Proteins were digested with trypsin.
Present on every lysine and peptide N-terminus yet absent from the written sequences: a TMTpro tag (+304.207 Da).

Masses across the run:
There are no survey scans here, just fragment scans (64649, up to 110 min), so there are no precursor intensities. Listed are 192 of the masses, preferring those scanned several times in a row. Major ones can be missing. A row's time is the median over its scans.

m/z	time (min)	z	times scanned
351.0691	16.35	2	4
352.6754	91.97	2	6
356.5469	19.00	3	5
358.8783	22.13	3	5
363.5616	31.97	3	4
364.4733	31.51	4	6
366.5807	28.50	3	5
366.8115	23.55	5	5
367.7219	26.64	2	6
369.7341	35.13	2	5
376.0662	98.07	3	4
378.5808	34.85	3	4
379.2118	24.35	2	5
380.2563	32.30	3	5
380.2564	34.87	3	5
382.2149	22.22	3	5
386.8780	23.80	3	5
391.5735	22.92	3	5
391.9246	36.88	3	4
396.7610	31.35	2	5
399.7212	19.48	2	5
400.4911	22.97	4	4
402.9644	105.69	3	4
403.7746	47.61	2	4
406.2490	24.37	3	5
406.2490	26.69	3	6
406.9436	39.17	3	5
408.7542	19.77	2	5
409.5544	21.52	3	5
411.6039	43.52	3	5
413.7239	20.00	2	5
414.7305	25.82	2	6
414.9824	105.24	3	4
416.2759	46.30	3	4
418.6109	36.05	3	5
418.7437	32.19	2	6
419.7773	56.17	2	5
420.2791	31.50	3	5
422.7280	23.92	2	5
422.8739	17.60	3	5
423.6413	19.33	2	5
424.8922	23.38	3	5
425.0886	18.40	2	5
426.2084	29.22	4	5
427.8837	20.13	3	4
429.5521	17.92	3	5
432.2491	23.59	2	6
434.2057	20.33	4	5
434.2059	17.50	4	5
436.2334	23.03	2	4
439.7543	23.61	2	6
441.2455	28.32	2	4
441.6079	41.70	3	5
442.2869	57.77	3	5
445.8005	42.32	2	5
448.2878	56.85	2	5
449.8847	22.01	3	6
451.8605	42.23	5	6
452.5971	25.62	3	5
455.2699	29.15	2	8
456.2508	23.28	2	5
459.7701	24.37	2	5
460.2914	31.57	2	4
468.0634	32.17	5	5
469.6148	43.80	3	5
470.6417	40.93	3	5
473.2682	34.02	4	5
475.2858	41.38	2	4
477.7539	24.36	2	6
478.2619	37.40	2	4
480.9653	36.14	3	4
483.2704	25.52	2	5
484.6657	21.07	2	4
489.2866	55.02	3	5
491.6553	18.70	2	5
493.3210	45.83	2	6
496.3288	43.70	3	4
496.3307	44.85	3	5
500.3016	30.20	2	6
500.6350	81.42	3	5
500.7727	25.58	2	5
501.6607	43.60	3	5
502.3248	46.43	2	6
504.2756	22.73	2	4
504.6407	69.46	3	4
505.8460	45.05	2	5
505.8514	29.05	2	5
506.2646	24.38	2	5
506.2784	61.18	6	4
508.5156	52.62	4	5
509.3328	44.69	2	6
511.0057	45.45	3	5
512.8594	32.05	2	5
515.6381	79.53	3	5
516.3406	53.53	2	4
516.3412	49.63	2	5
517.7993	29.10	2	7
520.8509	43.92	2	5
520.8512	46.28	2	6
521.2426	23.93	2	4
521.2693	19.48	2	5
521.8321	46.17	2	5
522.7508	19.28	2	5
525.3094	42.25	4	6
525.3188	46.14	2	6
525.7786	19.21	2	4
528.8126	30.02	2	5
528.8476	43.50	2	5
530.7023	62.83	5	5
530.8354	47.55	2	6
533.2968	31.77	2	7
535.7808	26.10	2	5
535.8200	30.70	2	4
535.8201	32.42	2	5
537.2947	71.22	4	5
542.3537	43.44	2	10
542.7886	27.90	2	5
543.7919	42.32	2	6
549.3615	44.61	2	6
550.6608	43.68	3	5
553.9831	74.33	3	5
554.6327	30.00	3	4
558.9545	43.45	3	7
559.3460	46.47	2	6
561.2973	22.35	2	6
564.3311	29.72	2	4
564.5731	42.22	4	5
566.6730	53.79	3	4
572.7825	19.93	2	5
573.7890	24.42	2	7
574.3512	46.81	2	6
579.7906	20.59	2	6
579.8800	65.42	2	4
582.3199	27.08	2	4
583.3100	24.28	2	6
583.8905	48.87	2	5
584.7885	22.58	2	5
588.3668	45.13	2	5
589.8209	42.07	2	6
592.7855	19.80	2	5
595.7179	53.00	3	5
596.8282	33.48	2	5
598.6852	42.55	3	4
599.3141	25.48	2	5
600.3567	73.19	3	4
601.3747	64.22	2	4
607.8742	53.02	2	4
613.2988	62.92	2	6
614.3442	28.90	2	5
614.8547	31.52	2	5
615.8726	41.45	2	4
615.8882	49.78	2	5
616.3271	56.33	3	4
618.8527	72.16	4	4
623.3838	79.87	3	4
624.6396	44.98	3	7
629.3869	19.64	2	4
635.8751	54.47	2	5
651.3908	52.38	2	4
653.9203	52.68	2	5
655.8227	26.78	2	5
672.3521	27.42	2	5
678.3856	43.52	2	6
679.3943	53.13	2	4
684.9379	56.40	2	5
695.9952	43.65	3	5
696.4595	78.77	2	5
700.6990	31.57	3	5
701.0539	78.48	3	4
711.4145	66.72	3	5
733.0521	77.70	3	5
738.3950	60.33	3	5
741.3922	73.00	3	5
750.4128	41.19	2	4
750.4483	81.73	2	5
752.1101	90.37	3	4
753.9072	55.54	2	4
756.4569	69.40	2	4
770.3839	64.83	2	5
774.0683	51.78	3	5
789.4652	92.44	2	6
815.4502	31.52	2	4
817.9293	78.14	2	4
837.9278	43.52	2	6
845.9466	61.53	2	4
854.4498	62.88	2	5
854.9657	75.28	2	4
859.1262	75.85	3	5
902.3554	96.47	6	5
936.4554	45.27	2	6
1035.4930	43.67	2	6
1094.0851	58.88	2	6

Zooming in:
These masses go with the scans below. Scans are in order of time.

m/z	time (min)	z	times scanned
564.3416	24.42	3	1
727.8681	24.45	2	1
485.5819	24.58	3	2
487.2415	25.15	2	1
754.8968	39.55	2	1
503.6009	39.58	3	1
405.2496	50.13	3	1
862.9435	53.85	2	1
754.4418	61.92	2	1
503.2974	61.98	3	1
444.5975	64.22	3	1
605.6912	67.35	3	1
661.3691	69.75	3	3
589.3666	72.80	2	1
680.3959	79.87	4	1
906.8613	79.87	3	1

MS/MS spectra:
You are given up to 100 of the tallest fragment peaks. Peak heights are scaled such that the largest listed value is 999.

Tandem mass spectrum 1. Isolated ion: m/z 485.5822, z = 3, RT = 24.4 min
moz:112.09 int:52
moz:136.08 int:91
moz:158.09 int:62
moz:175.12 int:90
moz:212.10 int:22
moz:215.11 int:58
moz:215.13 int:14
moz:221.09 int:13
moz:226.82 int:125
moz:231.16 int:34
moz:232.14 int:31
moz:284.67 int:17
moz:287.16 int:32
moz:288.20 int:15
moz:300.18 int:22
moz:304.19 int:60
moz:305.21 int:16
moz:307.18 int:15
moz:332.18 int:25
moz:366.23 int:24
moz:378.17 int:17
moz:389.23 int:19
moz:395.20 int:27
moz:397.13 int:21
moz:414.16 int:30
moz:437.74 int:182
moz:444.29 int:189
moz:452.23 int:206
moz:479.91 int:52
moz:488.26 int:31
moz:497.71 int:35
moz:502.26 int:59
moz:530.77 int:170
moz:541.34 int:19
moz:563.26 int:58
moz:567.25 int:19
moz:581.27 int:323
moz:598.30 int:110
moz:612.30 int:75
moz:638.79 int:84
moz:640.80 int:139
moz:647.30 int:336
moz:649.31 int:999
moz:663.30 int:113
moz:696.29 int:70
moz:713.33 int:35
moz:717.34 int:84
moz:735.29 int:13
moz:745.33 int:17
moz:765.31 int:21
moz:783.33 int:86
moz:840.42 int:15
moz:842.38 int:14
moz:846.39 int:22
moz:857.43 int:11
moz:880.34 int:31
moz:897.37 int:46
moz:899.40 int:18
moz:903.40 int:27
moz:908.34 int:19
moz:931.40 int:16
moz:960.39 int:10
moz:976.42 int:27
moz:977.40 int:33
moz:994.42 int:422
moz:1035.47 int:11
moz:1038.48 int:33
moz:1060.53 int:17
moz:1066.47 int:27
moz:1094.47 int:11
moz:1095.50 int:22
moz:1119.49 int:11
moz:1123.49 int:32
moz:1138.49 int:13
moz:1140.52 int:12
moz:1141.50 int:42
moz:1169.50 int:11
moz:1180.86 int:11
Matched peaks: y1 (175.12) | y2 (232.14) | y3 (395.20) | y4 (452.23) | y5 (581.27) | y6 (696.29) | y7 (783.33) | y8 (897.37) | y9 (994.42) | y9++ (497.71) | b1++ (231.16) | b5++ (437.74) | b6++ (502.26) | b7 (1060.53) | b7++ (530.77) | b8++ (612.30) | y1-NH3 (158.09) | y2-NH3 (215.11) | y3-NH3 (378.17) | y5-H2O (563.26) | y7-H2O (765.31) | y8-NH3 (880.34) | y9-H2O (976.42) | y9-NH3 (977.40) | b2-NH3 (541.34) | parent-NH3+++ (479.91) | internal PN (212.10) | internal GY (221.09) | internal PNSD (414.16) | Imm-R-NH3 (112.09) | Imm-Y (136.08) | cleaved tag (305.21)
Possible identities:
1) RPNSDEGYGR 0.99

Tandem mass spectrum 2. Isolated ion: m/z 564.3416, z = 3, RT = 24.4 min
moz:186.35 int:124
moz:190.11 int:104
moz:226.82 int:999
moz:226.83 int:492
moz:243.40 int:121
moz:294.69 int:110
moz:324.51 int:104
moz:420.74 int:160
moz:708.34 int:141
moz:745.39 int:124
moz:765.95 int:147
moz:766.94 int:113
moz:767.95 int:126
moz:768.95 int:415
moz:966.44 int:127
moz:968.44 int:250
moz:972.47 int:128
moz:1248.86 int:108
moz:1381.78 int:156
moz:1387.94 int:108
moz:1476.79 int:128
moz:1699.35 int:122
Matched peaks: none made
Possible identities: not identified

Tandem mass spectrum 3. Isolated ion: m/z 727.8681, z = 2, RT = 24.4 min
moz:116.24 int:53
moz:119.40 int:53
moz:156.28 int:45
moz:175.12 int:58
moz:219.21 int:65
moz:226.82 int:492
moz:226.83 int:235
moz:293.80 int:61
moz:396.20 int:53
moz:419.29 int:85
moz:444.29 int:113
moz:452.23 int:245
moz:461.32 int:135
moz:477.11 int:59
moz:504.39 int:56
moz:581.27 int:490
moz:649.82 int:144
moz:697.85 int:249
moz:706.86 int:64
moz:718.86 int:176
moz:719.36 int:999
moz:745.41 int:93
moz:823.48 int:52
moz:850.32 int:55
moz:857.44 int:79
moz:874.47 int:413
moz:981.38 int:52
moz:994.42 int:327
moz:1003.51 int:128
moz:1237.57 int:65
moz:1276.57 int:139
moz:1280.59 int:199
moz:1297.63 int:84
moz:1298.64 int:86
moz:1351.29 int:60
The same neutral mass as scan 1, in a different charge state and at about the same time. The peaks in common include scan 1's y1, y4, y5 and y9.
Matched peaks: y1 (175.12) | y4 (452.23) | y5 (581.27) | y9 (994.42) | b1 (461.32) | b5 (874.47) | b6 (1003.51) | b5-NH3 (857.44) | parent-H2O++ (718.86) | parent-NH3++ (719.36)
Possible identities:
1) RPNSDEGYGR 0.90

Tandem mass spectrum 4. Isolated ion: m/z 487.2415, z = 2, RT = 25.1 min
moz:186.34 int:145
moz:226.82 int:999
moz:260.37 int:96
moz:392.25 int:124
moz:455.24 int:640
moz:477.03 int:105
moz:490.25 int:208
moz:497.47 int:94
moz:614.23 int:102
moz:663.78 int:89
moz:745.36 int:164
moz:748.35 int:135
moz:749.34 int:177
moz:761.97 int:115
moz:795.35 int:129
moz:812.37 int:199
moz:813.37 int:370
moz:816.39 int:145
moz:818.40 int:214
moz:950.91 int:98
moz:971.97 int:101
Matched peaks: none made
Possible identities: none found

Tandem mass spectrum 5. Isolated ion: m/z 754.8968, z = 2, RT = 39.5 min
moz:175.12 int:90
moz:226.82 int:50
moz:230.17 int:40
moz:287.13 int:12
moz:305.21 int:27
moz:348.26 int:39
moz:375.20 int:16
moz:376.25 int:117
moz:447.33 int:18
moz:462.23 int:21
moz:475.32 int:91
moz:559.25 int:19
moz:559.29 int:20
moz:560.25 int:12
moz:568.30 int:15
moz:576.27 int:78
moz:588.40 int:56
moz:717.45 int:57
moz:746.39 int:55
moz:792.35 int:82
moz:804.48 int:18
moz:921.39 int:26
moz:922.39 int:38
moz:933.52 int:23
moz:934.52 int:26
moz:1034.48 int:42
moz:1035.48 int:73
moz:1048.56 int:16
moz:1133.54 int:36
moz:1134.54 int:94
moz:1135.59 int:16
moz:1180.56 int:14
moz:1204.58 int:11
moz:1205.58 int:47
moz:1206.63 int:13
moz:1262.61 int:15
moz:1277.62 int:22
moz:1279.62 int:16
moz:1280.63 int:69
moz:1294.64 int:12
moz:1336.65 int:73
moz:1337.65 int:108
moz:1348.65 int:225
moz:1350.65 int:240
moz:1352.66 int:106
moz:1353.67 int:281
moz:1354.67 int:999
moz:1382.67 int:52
Matched peaks: y1 (175.12) | y3 (375.20) | y4 (462.23) | y5 (576.27) | y7 (792.35) | y8 (921.39) | y9 (1034.48) | y10 (1133.54) | b1 (376.25) | b2 (475.32) | b3 (588.40) | b4 (717.45) | b5 (804.48) | b6 (933.52) | y2-NH3 (287.13) | a1 (348.26) | a2 (447.33) | cleaved tag (305.21) | b6 isotope (934.52)
Possible identities:
1) AVIESENSAER 0.99

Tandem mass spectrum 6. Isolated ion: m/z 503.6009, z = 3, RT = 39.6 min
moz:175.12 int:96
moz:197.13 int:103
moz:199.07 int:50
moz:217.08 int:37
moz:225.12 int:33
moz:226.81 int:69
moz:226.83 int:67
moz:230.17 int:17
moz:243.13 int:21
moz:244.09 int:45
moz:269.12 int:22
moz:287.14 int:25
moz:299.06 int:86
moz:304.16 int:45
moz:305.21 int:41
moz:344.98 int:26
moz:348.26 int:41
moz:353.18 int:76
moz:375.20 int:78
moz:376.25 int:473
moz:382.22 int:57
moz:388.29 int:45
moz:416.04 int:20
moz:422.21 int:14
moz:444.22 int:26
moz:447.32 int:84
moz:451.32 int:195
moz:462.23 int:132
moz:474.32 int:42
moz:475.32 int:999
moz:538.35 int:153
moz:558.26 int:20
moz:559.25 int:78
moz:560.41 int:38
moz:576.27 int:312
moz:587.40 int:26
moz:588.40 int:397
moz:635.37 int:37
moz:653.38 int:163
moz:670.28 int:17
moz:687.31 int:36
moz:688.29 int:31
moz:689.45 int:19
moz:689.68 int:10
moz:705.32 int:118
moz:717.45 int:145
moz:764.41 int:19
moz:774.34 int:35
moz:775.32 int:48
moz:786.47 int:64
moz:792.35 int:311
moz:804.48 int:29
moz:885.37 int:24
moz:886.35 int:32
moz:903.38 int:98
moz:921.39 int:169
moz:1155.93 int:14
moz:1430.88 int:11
Same neutral mass as scan 5, at another charge and at about the same time. Recurring here: scan 5's b4, b5, y1, y3, y4, y5, y7 and y8.
Matched peaks: y1 (175.12) | y2 (304.16) | y3 (375.20) | y4 (462.23) | y5 (576.27) | y6 (705.32) | y7 (792.35) | y8 (921.39) | b1 (376.25) | b2 (475.32) | b3 (588.40) | b4 (717.45) | b5 (804.48) | y2-NH3 (287.14) | y4-H2O (444.22) | y5-H2O (558.26) | y5-NH3 (559.25) | y6-H2O (687.31) | y6-NH3 (688.29) | y7-H2O (774.34) | y7-NH3 (775.32) | y8-H2O (903.38) | b5-H2O (786.47) | a1 (348.26) | a2 (447.32) | a3 (560.41) | a4 (689.45) | internal ES-H2O (199.07) | internal ES (217.08) | internal IE-H2O (225.12) | internal IE (243.13) | internal EN (244.09) | cleaved tag (305.21)
Possible identities:
1) AVIESENSAER 0.99

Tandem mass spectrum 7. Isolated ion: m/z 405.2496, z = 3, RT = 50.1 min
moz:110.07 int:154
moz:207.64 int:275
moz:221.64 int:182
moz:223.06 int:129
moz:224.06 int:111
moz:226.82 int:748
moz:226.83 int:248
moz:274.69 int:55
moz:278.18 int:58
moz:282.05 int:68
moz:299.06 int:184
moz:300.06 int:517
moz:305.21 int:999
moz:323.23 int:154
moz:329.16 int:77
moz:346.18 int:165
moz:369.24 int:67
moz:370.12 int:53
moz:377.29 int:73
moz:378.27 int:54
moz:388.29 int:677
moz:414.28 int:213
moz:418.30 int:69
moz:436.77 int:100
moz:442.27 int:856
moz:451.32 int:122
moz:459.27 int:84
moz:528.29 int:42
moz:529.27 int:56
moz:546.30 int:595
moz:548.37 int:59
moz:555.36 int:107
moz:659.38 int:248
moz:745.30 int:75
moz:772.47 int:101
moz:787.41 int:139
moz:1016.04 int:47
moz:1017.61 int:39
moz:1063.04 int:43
Matched peaks: y3 (346.18) | y4 (459.27) | y5 (546.30) | y6 (659.38) | y7 (772.47) | b1 (442.27) | b1++ (221.64) | b2 (555.36) | b2++ (278.18) | y3-NH3 (329.16) | y5-H2O (528.29) | y5-NH3 (529.27) | b4-H2O++ (369.24) | a1 (414.28) | Imm-H (110.07) | cleaved tag (305.21)
Possible identities:
1) HLLSIGNR 0.99

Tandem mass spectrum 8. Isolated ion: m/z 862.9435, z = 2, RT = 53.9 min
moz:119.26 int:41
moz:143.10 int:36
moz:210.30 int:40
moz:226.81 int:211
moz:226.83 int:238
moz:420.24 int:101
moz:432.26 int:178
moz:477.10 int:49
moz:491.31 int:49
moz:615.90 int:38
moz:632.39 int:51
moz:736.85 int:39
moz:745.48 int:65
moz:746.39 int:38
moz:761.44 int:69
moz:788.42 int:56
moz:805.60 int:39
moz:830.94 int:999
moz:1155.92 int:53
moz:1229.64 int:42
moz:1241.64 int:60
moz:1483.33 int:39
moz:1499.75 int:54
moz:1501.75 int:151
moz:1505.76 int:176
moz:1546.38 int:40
Matched peaks: y4 (432.26) | y7 (746.39) | b1 (420.24) | b3 (632.39) | b4 (761.44) | a2 (491.31) | parent-CH4SO++ (830.94)
Possible identities:
1) DVLEAM(ox)QADSGIR 0.90

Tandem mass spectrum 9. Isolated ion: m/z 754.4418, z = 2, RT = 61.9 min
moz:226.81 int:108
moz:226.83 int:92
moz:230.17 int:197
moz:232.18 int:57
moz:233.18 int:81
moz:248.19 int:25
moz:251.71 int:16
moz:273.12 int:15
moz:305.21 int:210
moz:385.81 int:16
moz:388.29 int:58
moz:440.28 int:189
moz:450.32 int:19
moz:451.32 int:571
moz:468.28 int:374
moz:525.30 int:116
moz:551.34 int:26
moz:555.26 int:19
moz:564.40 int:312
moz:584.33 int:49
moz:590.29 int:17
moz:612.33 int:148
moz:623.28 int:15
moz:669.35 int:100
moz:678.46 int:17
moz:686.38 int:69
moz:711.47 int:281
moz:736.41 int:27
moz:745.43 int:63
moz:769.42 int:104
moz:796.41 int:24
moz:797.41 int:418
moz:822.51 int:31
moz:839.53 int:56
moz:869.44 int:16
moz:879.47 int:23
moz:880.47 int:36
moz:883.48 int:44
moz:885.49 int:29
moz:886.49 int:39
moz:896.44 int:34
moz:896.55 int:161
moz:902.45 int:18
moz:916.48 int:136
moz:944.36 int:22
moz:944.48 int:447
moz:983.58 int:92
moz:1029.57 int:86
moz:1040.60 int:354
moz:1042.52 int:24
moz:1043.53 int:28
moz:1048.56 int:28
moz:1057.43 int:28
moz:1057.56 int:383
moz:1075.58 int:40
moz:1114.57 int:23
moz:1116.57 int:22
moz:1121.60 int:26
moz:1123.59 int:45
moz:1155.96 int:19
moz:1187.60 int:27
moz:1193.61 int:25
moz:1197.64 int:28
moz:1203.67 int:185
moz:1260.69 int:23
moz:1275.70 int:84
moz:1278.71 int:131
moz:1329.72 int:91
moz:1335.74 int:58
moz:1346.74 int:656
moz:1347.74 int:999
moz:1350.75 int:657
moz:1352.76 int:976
Matched peaks: y1 (451.32) | y2 (564.40) | y3 (711.47) | y4 (839.53) | y5 (896.55) | y6 (983.58) | y7 (1040.60) | b1 (468.28) | b2 (525.30) | b3 (612.33) | b4 (669.35) | b5 (797.41) | b6 (944.48) | b7 (1057.56) | y4-NH3 (822.51) | a1 (440.28) | a3 (584.33) | a5 (769.42) | a6 (916.48) | a7 (1029.57) | parent-H2O++ (745.43) | internal SGQ (273.12) | cleaved tag (305.21)
Possible identities:
1) YGSGQFLK 0.99

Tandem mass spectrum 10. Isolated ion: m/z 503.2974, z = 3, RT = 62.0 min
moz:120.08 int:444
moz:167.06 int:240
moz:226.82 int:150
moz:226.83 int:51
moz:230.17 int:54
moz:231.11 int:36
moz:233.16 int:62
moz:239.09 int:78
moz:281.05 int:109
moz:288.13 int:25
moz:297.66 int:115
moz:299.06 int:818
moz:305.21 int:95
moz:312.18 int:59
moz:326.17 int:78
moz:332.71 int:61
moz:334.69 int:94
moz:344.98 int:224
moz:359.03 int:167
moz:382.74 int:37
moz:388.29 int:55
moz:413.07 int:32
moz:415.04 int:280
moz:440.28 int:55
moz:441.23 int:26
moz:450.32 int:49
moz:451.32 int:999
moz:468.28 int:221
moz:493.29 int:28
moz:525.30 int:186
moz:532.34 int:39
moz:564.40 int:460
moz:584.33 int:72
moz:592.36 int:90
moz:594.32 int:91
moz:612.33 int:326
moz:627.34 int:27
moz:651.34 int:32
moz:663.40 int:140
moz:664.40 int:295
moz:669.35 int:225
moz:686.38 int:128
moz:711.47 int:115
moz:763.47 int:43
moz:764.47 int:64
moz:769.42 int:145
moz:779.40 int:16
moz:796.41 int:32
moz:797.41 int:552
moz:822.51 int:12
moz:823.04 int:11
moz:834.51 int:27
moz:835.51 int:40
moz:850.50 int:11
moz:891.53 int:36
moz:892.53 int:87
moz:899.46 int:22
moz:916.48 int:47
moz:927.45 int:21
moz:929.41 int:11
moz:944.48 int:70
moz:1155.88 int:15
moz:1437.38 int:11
The same neutral mass as scan 9, at another charge and at about the same time. The peaks in common include scan 9's b2, b3, b4, b5, b6, y1, y2 and y3.
Matched peaks: y1 (451.32) | y2 (564.40) | y3 (711.47) | b1 (468.28) | b2 (525.30) | b3 (612.33) | b4 (669.35) | b5 (797.41) | b6 (944.48) | y4-NH3 (822.51) | b3-H2O (594.32) | b4-H2O (651.34) | b5-H2O (779.40) | b6-NH3 (927.45) | a1 (440.28) | a3 (584.33) | a5 (769.42) | a6 (916.48) | Imm-F (120.08) | cleaved tag (305.21)
Possible identities:
1) YGSGQFLK 0.99

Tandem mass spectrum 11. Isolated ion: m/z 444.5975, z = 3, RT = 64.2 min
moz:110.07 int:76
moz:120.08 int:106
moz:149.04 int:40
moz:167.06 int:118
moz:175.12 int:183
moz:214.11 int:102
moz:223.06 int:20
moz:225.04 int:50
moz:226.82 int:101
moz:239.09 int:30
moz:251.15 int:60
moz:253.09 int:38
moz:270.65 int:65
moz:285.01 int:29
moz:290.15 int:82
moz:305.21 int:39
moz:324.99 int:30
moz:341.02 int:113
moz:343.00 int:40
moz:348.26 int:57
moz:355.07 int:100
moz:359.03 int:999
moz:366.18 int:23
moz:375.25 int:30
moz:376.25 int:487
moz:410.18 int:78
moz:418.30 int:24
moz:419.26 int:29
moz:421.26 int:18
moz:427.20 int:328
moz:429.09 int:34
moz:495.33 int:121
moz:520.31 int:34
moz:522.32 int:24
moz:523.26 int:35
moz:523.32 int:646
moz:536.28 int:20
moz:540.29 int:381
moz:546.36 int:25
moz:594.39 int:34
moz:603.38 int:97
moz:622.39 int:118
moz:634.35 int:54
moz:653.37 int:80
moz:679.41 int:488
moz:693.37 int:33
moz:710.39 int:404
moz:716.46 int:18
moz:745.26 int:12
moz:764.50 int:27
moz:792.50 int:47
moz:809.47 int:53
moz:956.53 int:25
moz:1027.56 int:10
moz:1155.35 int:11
Matched peaks: y1 (175.12) | y2 (290.15) | y3 (427.20) | y3++ (214.11) | y4 (540.29) | y4++ (270.65) | y5 (653.37) | y6 (710.39) | y7 (809.47) | y8 (956.53) | b1 (376.25) | b2 (523.32) | b3 (622.39) | b4 (679.41) | b5 (792.50) | y3-NH3 (410.18) | y4-NH3 (523.26) | y6-NH3 (693.37) | a1 (348.26) | a2 (495.33) | a3 (594.39) | a5 (764.50) | internal LH (251.15) | internal HD (253.09) | internal LHD (366.18) | internal GILH (421.26) | Imm-H (110.07) | Imm-F (120.08) | cleaved tag (305.21)
Possible identities:
1) AFVGILHDR 0.99

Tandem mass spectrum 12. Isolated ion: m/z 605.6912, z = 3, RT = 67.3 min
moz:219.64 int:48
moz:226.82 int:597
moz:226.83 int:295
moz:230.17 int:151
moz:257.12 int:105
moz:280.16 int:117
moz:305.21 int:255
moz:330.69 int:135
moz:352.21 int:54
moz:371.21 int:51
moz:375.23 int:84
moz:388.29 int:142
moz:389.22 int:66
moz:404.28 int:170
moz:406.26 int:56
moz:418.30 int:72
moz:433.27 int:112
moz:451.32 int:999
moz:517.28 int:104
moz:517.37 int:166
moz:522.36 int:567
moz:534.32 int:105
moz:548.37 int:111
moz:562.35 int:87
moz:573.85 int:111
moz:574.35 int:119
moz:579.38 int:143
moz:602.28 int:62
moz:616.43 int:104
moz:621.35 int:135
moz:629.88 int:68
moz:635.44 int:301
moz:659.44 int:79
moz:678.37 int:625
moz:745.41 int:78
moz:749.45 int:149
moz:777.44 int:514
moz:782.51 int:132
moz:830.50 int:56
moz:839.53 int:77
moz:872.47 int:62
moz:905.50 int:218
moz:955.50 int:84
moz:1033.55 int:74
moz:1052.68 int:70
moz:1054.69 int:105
Matched peaks: y1 (451.32) | y2 (522.36) | y3 (635.44) | y4 (782.51) | b1 (433.27) | b2 (534.32) | b3 (621.35) | b4 (678.37) | b5 (777.44) | b6 (905.50) | b7 (1033.55) | a5 (749.45) | internal QQ (257.12) | cleaved tag (305.21)
Possible identities:
1) QTSGVQQFLAK 0.99

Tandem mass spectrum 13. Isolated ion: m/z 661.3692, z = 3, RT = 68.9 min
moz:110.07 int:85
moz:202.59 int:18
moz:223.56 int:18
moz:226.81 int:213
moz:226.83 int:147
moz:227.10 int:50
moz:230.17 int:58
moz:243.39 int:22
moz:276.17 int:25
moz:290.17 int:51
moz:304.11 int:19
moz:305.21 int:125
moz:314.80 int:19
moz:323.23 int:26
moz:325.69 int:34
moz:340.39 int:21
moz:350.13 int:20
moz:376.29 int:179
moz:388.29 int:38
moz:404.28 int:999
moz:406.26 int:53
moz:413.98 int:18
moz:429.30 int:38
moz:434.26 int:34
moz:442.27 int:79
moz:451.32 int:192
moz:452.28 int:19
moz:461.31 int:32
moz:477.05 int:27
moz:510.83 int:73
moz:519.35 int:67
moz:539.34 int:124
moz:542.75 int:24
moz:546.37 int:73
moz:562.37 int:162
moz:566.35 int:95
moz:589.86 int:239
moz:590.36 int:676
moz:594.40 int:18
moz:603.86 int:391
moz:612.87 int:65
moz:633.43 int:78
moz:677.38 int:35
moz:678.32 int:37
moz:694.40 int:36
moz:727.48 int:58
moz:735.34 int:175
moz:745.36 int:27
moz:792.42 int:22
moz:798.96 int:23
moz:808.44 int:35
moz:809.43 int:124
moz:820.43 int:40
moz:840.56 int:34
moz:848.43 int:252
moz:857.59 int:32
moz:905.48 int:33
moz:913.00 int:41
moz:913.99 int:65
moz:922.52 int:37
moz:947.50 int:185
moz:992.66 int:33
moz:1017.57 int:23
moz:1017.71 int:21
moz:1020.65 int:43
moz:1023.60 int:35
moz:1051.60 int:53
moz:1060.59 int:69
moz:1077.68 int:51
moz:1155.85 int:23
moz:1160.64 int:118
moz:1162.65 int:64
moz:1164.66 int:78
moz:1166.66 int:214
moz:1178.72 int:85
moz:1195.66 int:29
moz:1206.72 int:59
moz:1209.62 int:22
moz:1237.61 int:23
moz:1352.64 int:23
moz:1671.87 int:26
Matched peaks: y1 (451.32) | y2 (566.35) | y3 (694.40) | y4 (809.43) | y5 (922.52) | b1 (434.26) | b3 (678.32) | b4 (735.34) | b5 (848.43) | b6 (947.50) | b7 (1060.59) | y3-NH3 (677.38) | a1 (406.26) | cleaved tag (305.21)
Possible identities:
1) EEDGIVLIDQDK 0.99

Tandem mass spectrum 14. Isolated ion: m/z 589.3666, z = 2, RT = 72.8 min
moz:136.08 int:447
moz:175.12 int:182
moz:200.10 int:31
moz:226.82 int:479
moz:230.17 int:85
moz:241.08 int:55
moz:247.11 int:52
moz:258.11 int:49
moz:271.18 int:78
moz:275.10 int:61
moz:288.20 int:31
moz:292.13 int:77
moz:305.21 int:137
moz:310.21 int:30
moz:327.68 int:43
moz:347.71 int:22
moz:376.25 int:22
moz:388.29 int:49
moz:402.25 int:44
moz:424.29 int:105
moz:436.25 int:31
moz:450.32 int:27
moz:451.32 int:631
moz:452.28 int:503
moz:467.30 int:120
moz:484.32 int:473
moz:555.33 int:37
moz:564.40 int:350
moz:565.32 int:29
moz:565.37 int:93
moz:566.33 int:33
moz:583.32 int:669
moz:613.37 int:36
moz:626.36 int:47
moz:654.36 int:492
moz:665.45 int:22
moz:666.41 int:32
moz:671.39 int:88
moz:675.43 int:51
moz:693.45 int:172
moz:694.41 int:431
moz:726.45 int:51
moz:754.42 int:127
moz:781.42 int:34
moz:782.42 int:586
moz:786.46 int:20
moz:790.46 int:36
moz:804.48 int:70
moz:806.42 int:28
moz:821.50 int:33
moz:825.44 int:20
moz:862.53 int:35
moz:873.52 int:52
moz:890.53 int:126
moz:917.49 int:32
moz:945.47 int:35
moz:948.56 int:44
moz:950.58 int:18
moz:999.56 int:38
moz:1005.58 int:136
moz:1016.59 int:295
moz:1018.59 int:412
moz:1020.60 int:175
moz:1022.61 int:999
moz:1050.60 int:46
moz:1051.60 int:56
Matched peaks: y1 (175.12) | y2 (288.20) | y4 (484.32) | y5 (613.37) | y6 (726.45) | b1 (452.28) | b2 (565.37) | b3 (694.41) | b5 (890.53) | y2-NH3 (271.18) | y4-NH3 (467.30) | a1 (424.29) | a3 (666.41) | a5 (862.53) | internal PVL (310.21) | cleaved tag (305.21)
Possible identities:
1) FIEPVLR 0.98
Probable second peptide in the scan: FMAQYQELK [z=3] - y1 (451.32) | y2 (564.40) | b2 (583.32) | b3 (654.36) | y3 (693.45) | b4 (782.42) | y4 (821.50) | b5 (945.47)

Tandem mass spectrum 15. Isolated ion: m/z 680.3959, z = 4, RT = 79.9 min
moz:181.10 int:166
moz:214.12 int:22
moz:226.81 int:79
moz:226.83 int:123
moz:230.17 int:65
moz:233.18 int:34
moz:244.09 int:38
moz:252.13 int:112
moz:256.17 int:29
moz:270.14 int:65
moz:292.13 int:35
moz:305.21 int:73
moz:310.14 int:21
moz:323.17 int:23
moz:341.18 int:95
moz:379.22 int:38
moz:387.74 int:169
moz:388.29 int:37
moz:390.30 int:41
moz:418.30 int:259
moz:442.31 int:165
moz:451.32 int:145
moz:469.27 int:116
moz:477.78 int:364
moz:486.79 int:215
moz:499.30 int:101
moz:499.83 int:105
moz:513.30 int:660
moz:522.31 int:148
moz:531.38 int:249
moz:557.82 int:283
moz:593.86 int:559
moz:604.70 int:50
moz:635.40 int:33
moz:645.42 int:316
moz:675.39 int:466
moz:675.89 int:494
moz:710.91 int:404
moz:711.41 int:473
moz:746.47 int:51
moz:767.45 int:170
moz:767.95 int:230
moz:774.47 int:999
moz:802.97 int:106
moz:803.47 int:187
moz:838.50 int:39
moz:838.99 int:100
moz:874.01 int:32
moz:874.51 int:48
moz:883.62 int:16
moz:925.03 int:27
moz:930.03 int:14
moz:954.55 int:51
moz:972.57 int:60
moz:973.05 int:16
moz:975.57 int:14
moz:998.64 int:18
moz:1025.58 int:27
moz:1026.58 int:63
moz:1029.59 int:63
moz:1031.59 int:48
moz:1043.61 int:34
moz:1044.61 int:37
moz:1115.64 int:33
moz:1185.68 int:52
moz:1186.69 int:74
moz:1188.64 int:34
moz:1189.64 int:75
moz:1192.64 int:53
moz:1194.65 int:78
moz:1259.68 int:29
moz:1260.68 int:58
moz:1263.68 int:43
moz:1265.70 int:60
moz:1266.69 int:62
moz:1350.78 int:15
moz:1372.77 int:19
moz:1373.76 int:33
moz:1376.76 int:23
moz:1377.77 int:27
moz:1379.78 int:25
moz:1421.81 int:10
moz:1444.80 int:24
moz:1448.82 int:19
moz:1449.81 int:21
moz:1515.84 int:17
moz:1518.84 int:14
Matched peaks: y1 (451.32) | y2 (883.62) | y2++ (442.31) | y3 (998.64) | y5++ (593.86) | y6++ (675.39) | y7++ (710.91) | y8++ (767.45) | y9++ (802.97) | y11++ (874.01) | y13++ (973.05) | b1 (418.30) | b2 (531.38) | b3 (645.42) | b4 (774.47) | b6 (972.57) | b7 (1043.61) | b9 (1185.68) | b6-H2O (954.55) | b7-NH3 (1026.58) | b12-NH3 (1515.84) | a1 (390.30) | a4 (746.47) | parent-H2O++++ (675.89) | internal AAA (214.12) | internal NE (244.09) | internal PTA-H2O (252.13) | internal AAL (256.17) | internal PTA (270.14) | internal AYG (292.13) | internal PTAA (341.18) | cleaved tag (305.21) | y7++ isotope (711.41) | y8++ isotope (767.95) | y9++ isotope (803.47) | y11++ isotope (874.51) | b7 isotope (1044.61) | b9 isotope (1186.69)
Possible identities:
1) IINEPTAAALAYGMDKK 0.99

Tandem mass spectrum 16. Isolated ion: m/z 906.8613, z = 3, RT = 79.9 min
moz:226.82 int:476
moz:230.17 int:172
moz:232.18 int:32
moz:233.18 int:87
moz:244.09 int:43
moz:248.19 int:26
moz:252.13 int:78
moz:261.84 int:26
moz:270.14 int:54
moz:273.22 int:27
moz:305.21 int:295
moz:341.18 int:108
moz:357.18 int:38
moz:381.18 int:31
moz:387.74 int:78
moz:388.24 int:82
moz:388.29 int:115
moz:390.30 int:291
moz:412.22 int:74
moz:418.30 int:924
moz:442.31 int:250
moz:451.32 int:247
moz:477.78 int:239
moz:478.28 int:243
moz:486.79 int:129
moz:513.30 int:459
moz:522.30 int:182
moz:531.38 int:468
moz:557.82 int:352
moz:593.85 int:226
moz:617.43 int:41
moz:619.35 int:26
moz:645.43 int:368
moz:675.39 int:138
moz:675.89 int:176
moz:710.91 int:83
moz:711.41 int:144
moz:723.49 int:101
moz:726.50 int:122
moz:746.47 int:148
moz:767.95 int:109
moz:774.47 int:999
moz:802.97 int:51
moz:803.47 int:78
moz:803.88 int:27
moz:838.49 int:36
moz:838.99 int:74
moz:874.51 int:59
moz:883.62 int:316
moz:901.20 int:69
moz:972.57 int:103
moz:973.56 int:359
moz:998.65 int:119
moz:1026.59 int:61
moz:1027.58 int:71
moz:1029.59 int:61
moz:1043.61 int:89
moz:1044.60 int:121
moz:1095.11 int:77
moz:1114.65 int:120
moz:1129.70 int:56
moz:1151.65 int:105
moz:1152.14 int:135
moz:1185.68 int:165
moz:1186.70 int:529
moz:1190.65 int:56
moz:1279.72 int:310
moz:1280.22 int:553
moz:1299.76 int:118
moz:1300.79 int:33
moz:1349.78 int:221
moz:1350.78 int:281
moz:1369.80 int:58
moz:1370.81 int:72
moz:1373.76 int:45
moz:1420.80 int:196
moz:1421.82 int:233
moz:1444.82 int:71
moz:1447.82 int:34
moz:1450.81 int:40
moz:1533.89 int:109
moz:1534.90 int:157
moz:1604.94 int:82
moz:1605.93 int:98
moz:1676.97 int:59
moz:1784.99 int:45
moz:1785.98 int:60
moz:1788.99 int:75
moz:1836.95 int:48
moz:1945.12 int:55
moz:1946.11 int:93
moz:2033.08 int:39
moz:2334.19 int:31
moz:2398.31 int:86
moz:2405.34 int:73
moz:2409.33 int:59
The same neutral mass as scan 15, in a different charge state and at about the same time. The peaks in common include that scan's y1, y2, y2++, y3, y5++, y6++, y7++ and y9++.
Matched peaks: y1 (451.32) | y2 (883.62) | y2++ (442.31) | y3 (998.65) | y4 (1129.70) | y5 (1186.70) | y5++ (593.85) | y6 (1349.78) | y6++ (675.39) | y7 (1420.80) | y7++ (710.91) | y8 (1533.89) | y9 (1604.94) | y9++ (802.97) | y10++ (838.49) | y13 (1945.12) | b1 (418.30) | b2 (531.38) | b3 (645.43) | b4 (774.47) | b6 (972.57) | b7 (1043.61) | b8 (1114.65) | b9 (1185.68) | b11 (1369.80) | b7-NH3 (1026.59) | a1 (390.30) | a3 (617.43) | a4 (746.47) | internal NE (244.09) | internal PTA-H2O (252.13) | internal PTA (270.14) | internal PTAA (341.18) | internal INE (357.18) | internal PTAAA (412.22) | cleaved tag (305.21) | y6++ isotope (675.89) | y7++ isotope (711.41) | y9++ isotope (803.47) | b7-NH3 isotope (1027.58) | y6 isotope (1350.78) | b11 isotope (1370.81) | y7 isotope (1421.82) | y8 isotope (1534.90) | y9 isotope (1605.93) | y13 isotope (1946.11)
Possible identities:
1) IINEPTAAALAYGMDKK 0.99

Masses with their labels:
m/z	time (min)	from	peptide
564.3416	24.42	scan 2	unknown
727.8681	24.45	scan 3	RPNSDEGYGR
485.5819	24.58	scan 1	RPNSDEGYGR
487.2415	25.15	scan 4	unknown
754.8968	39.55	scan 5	AVIESENSAER
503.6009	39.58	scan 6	AVIESENSAER
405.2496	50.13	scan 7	HLLSIGNR
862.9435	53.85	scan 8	DVLEAM(ox)QADSGIR
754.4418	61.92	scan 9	YGSGQFLK
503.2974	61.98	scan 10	YGSGQFLK
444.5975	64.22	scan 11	AFVGILHDR
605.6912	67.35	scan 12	QTSGVQQFLAK
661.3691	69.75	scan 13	EEDGIVLIDQDK
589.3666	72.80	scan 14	FIEPVLR
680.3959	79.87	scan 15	IINEPTAAALAYGMDKK
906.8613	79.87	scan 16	IINEPTAAALAYGMDKK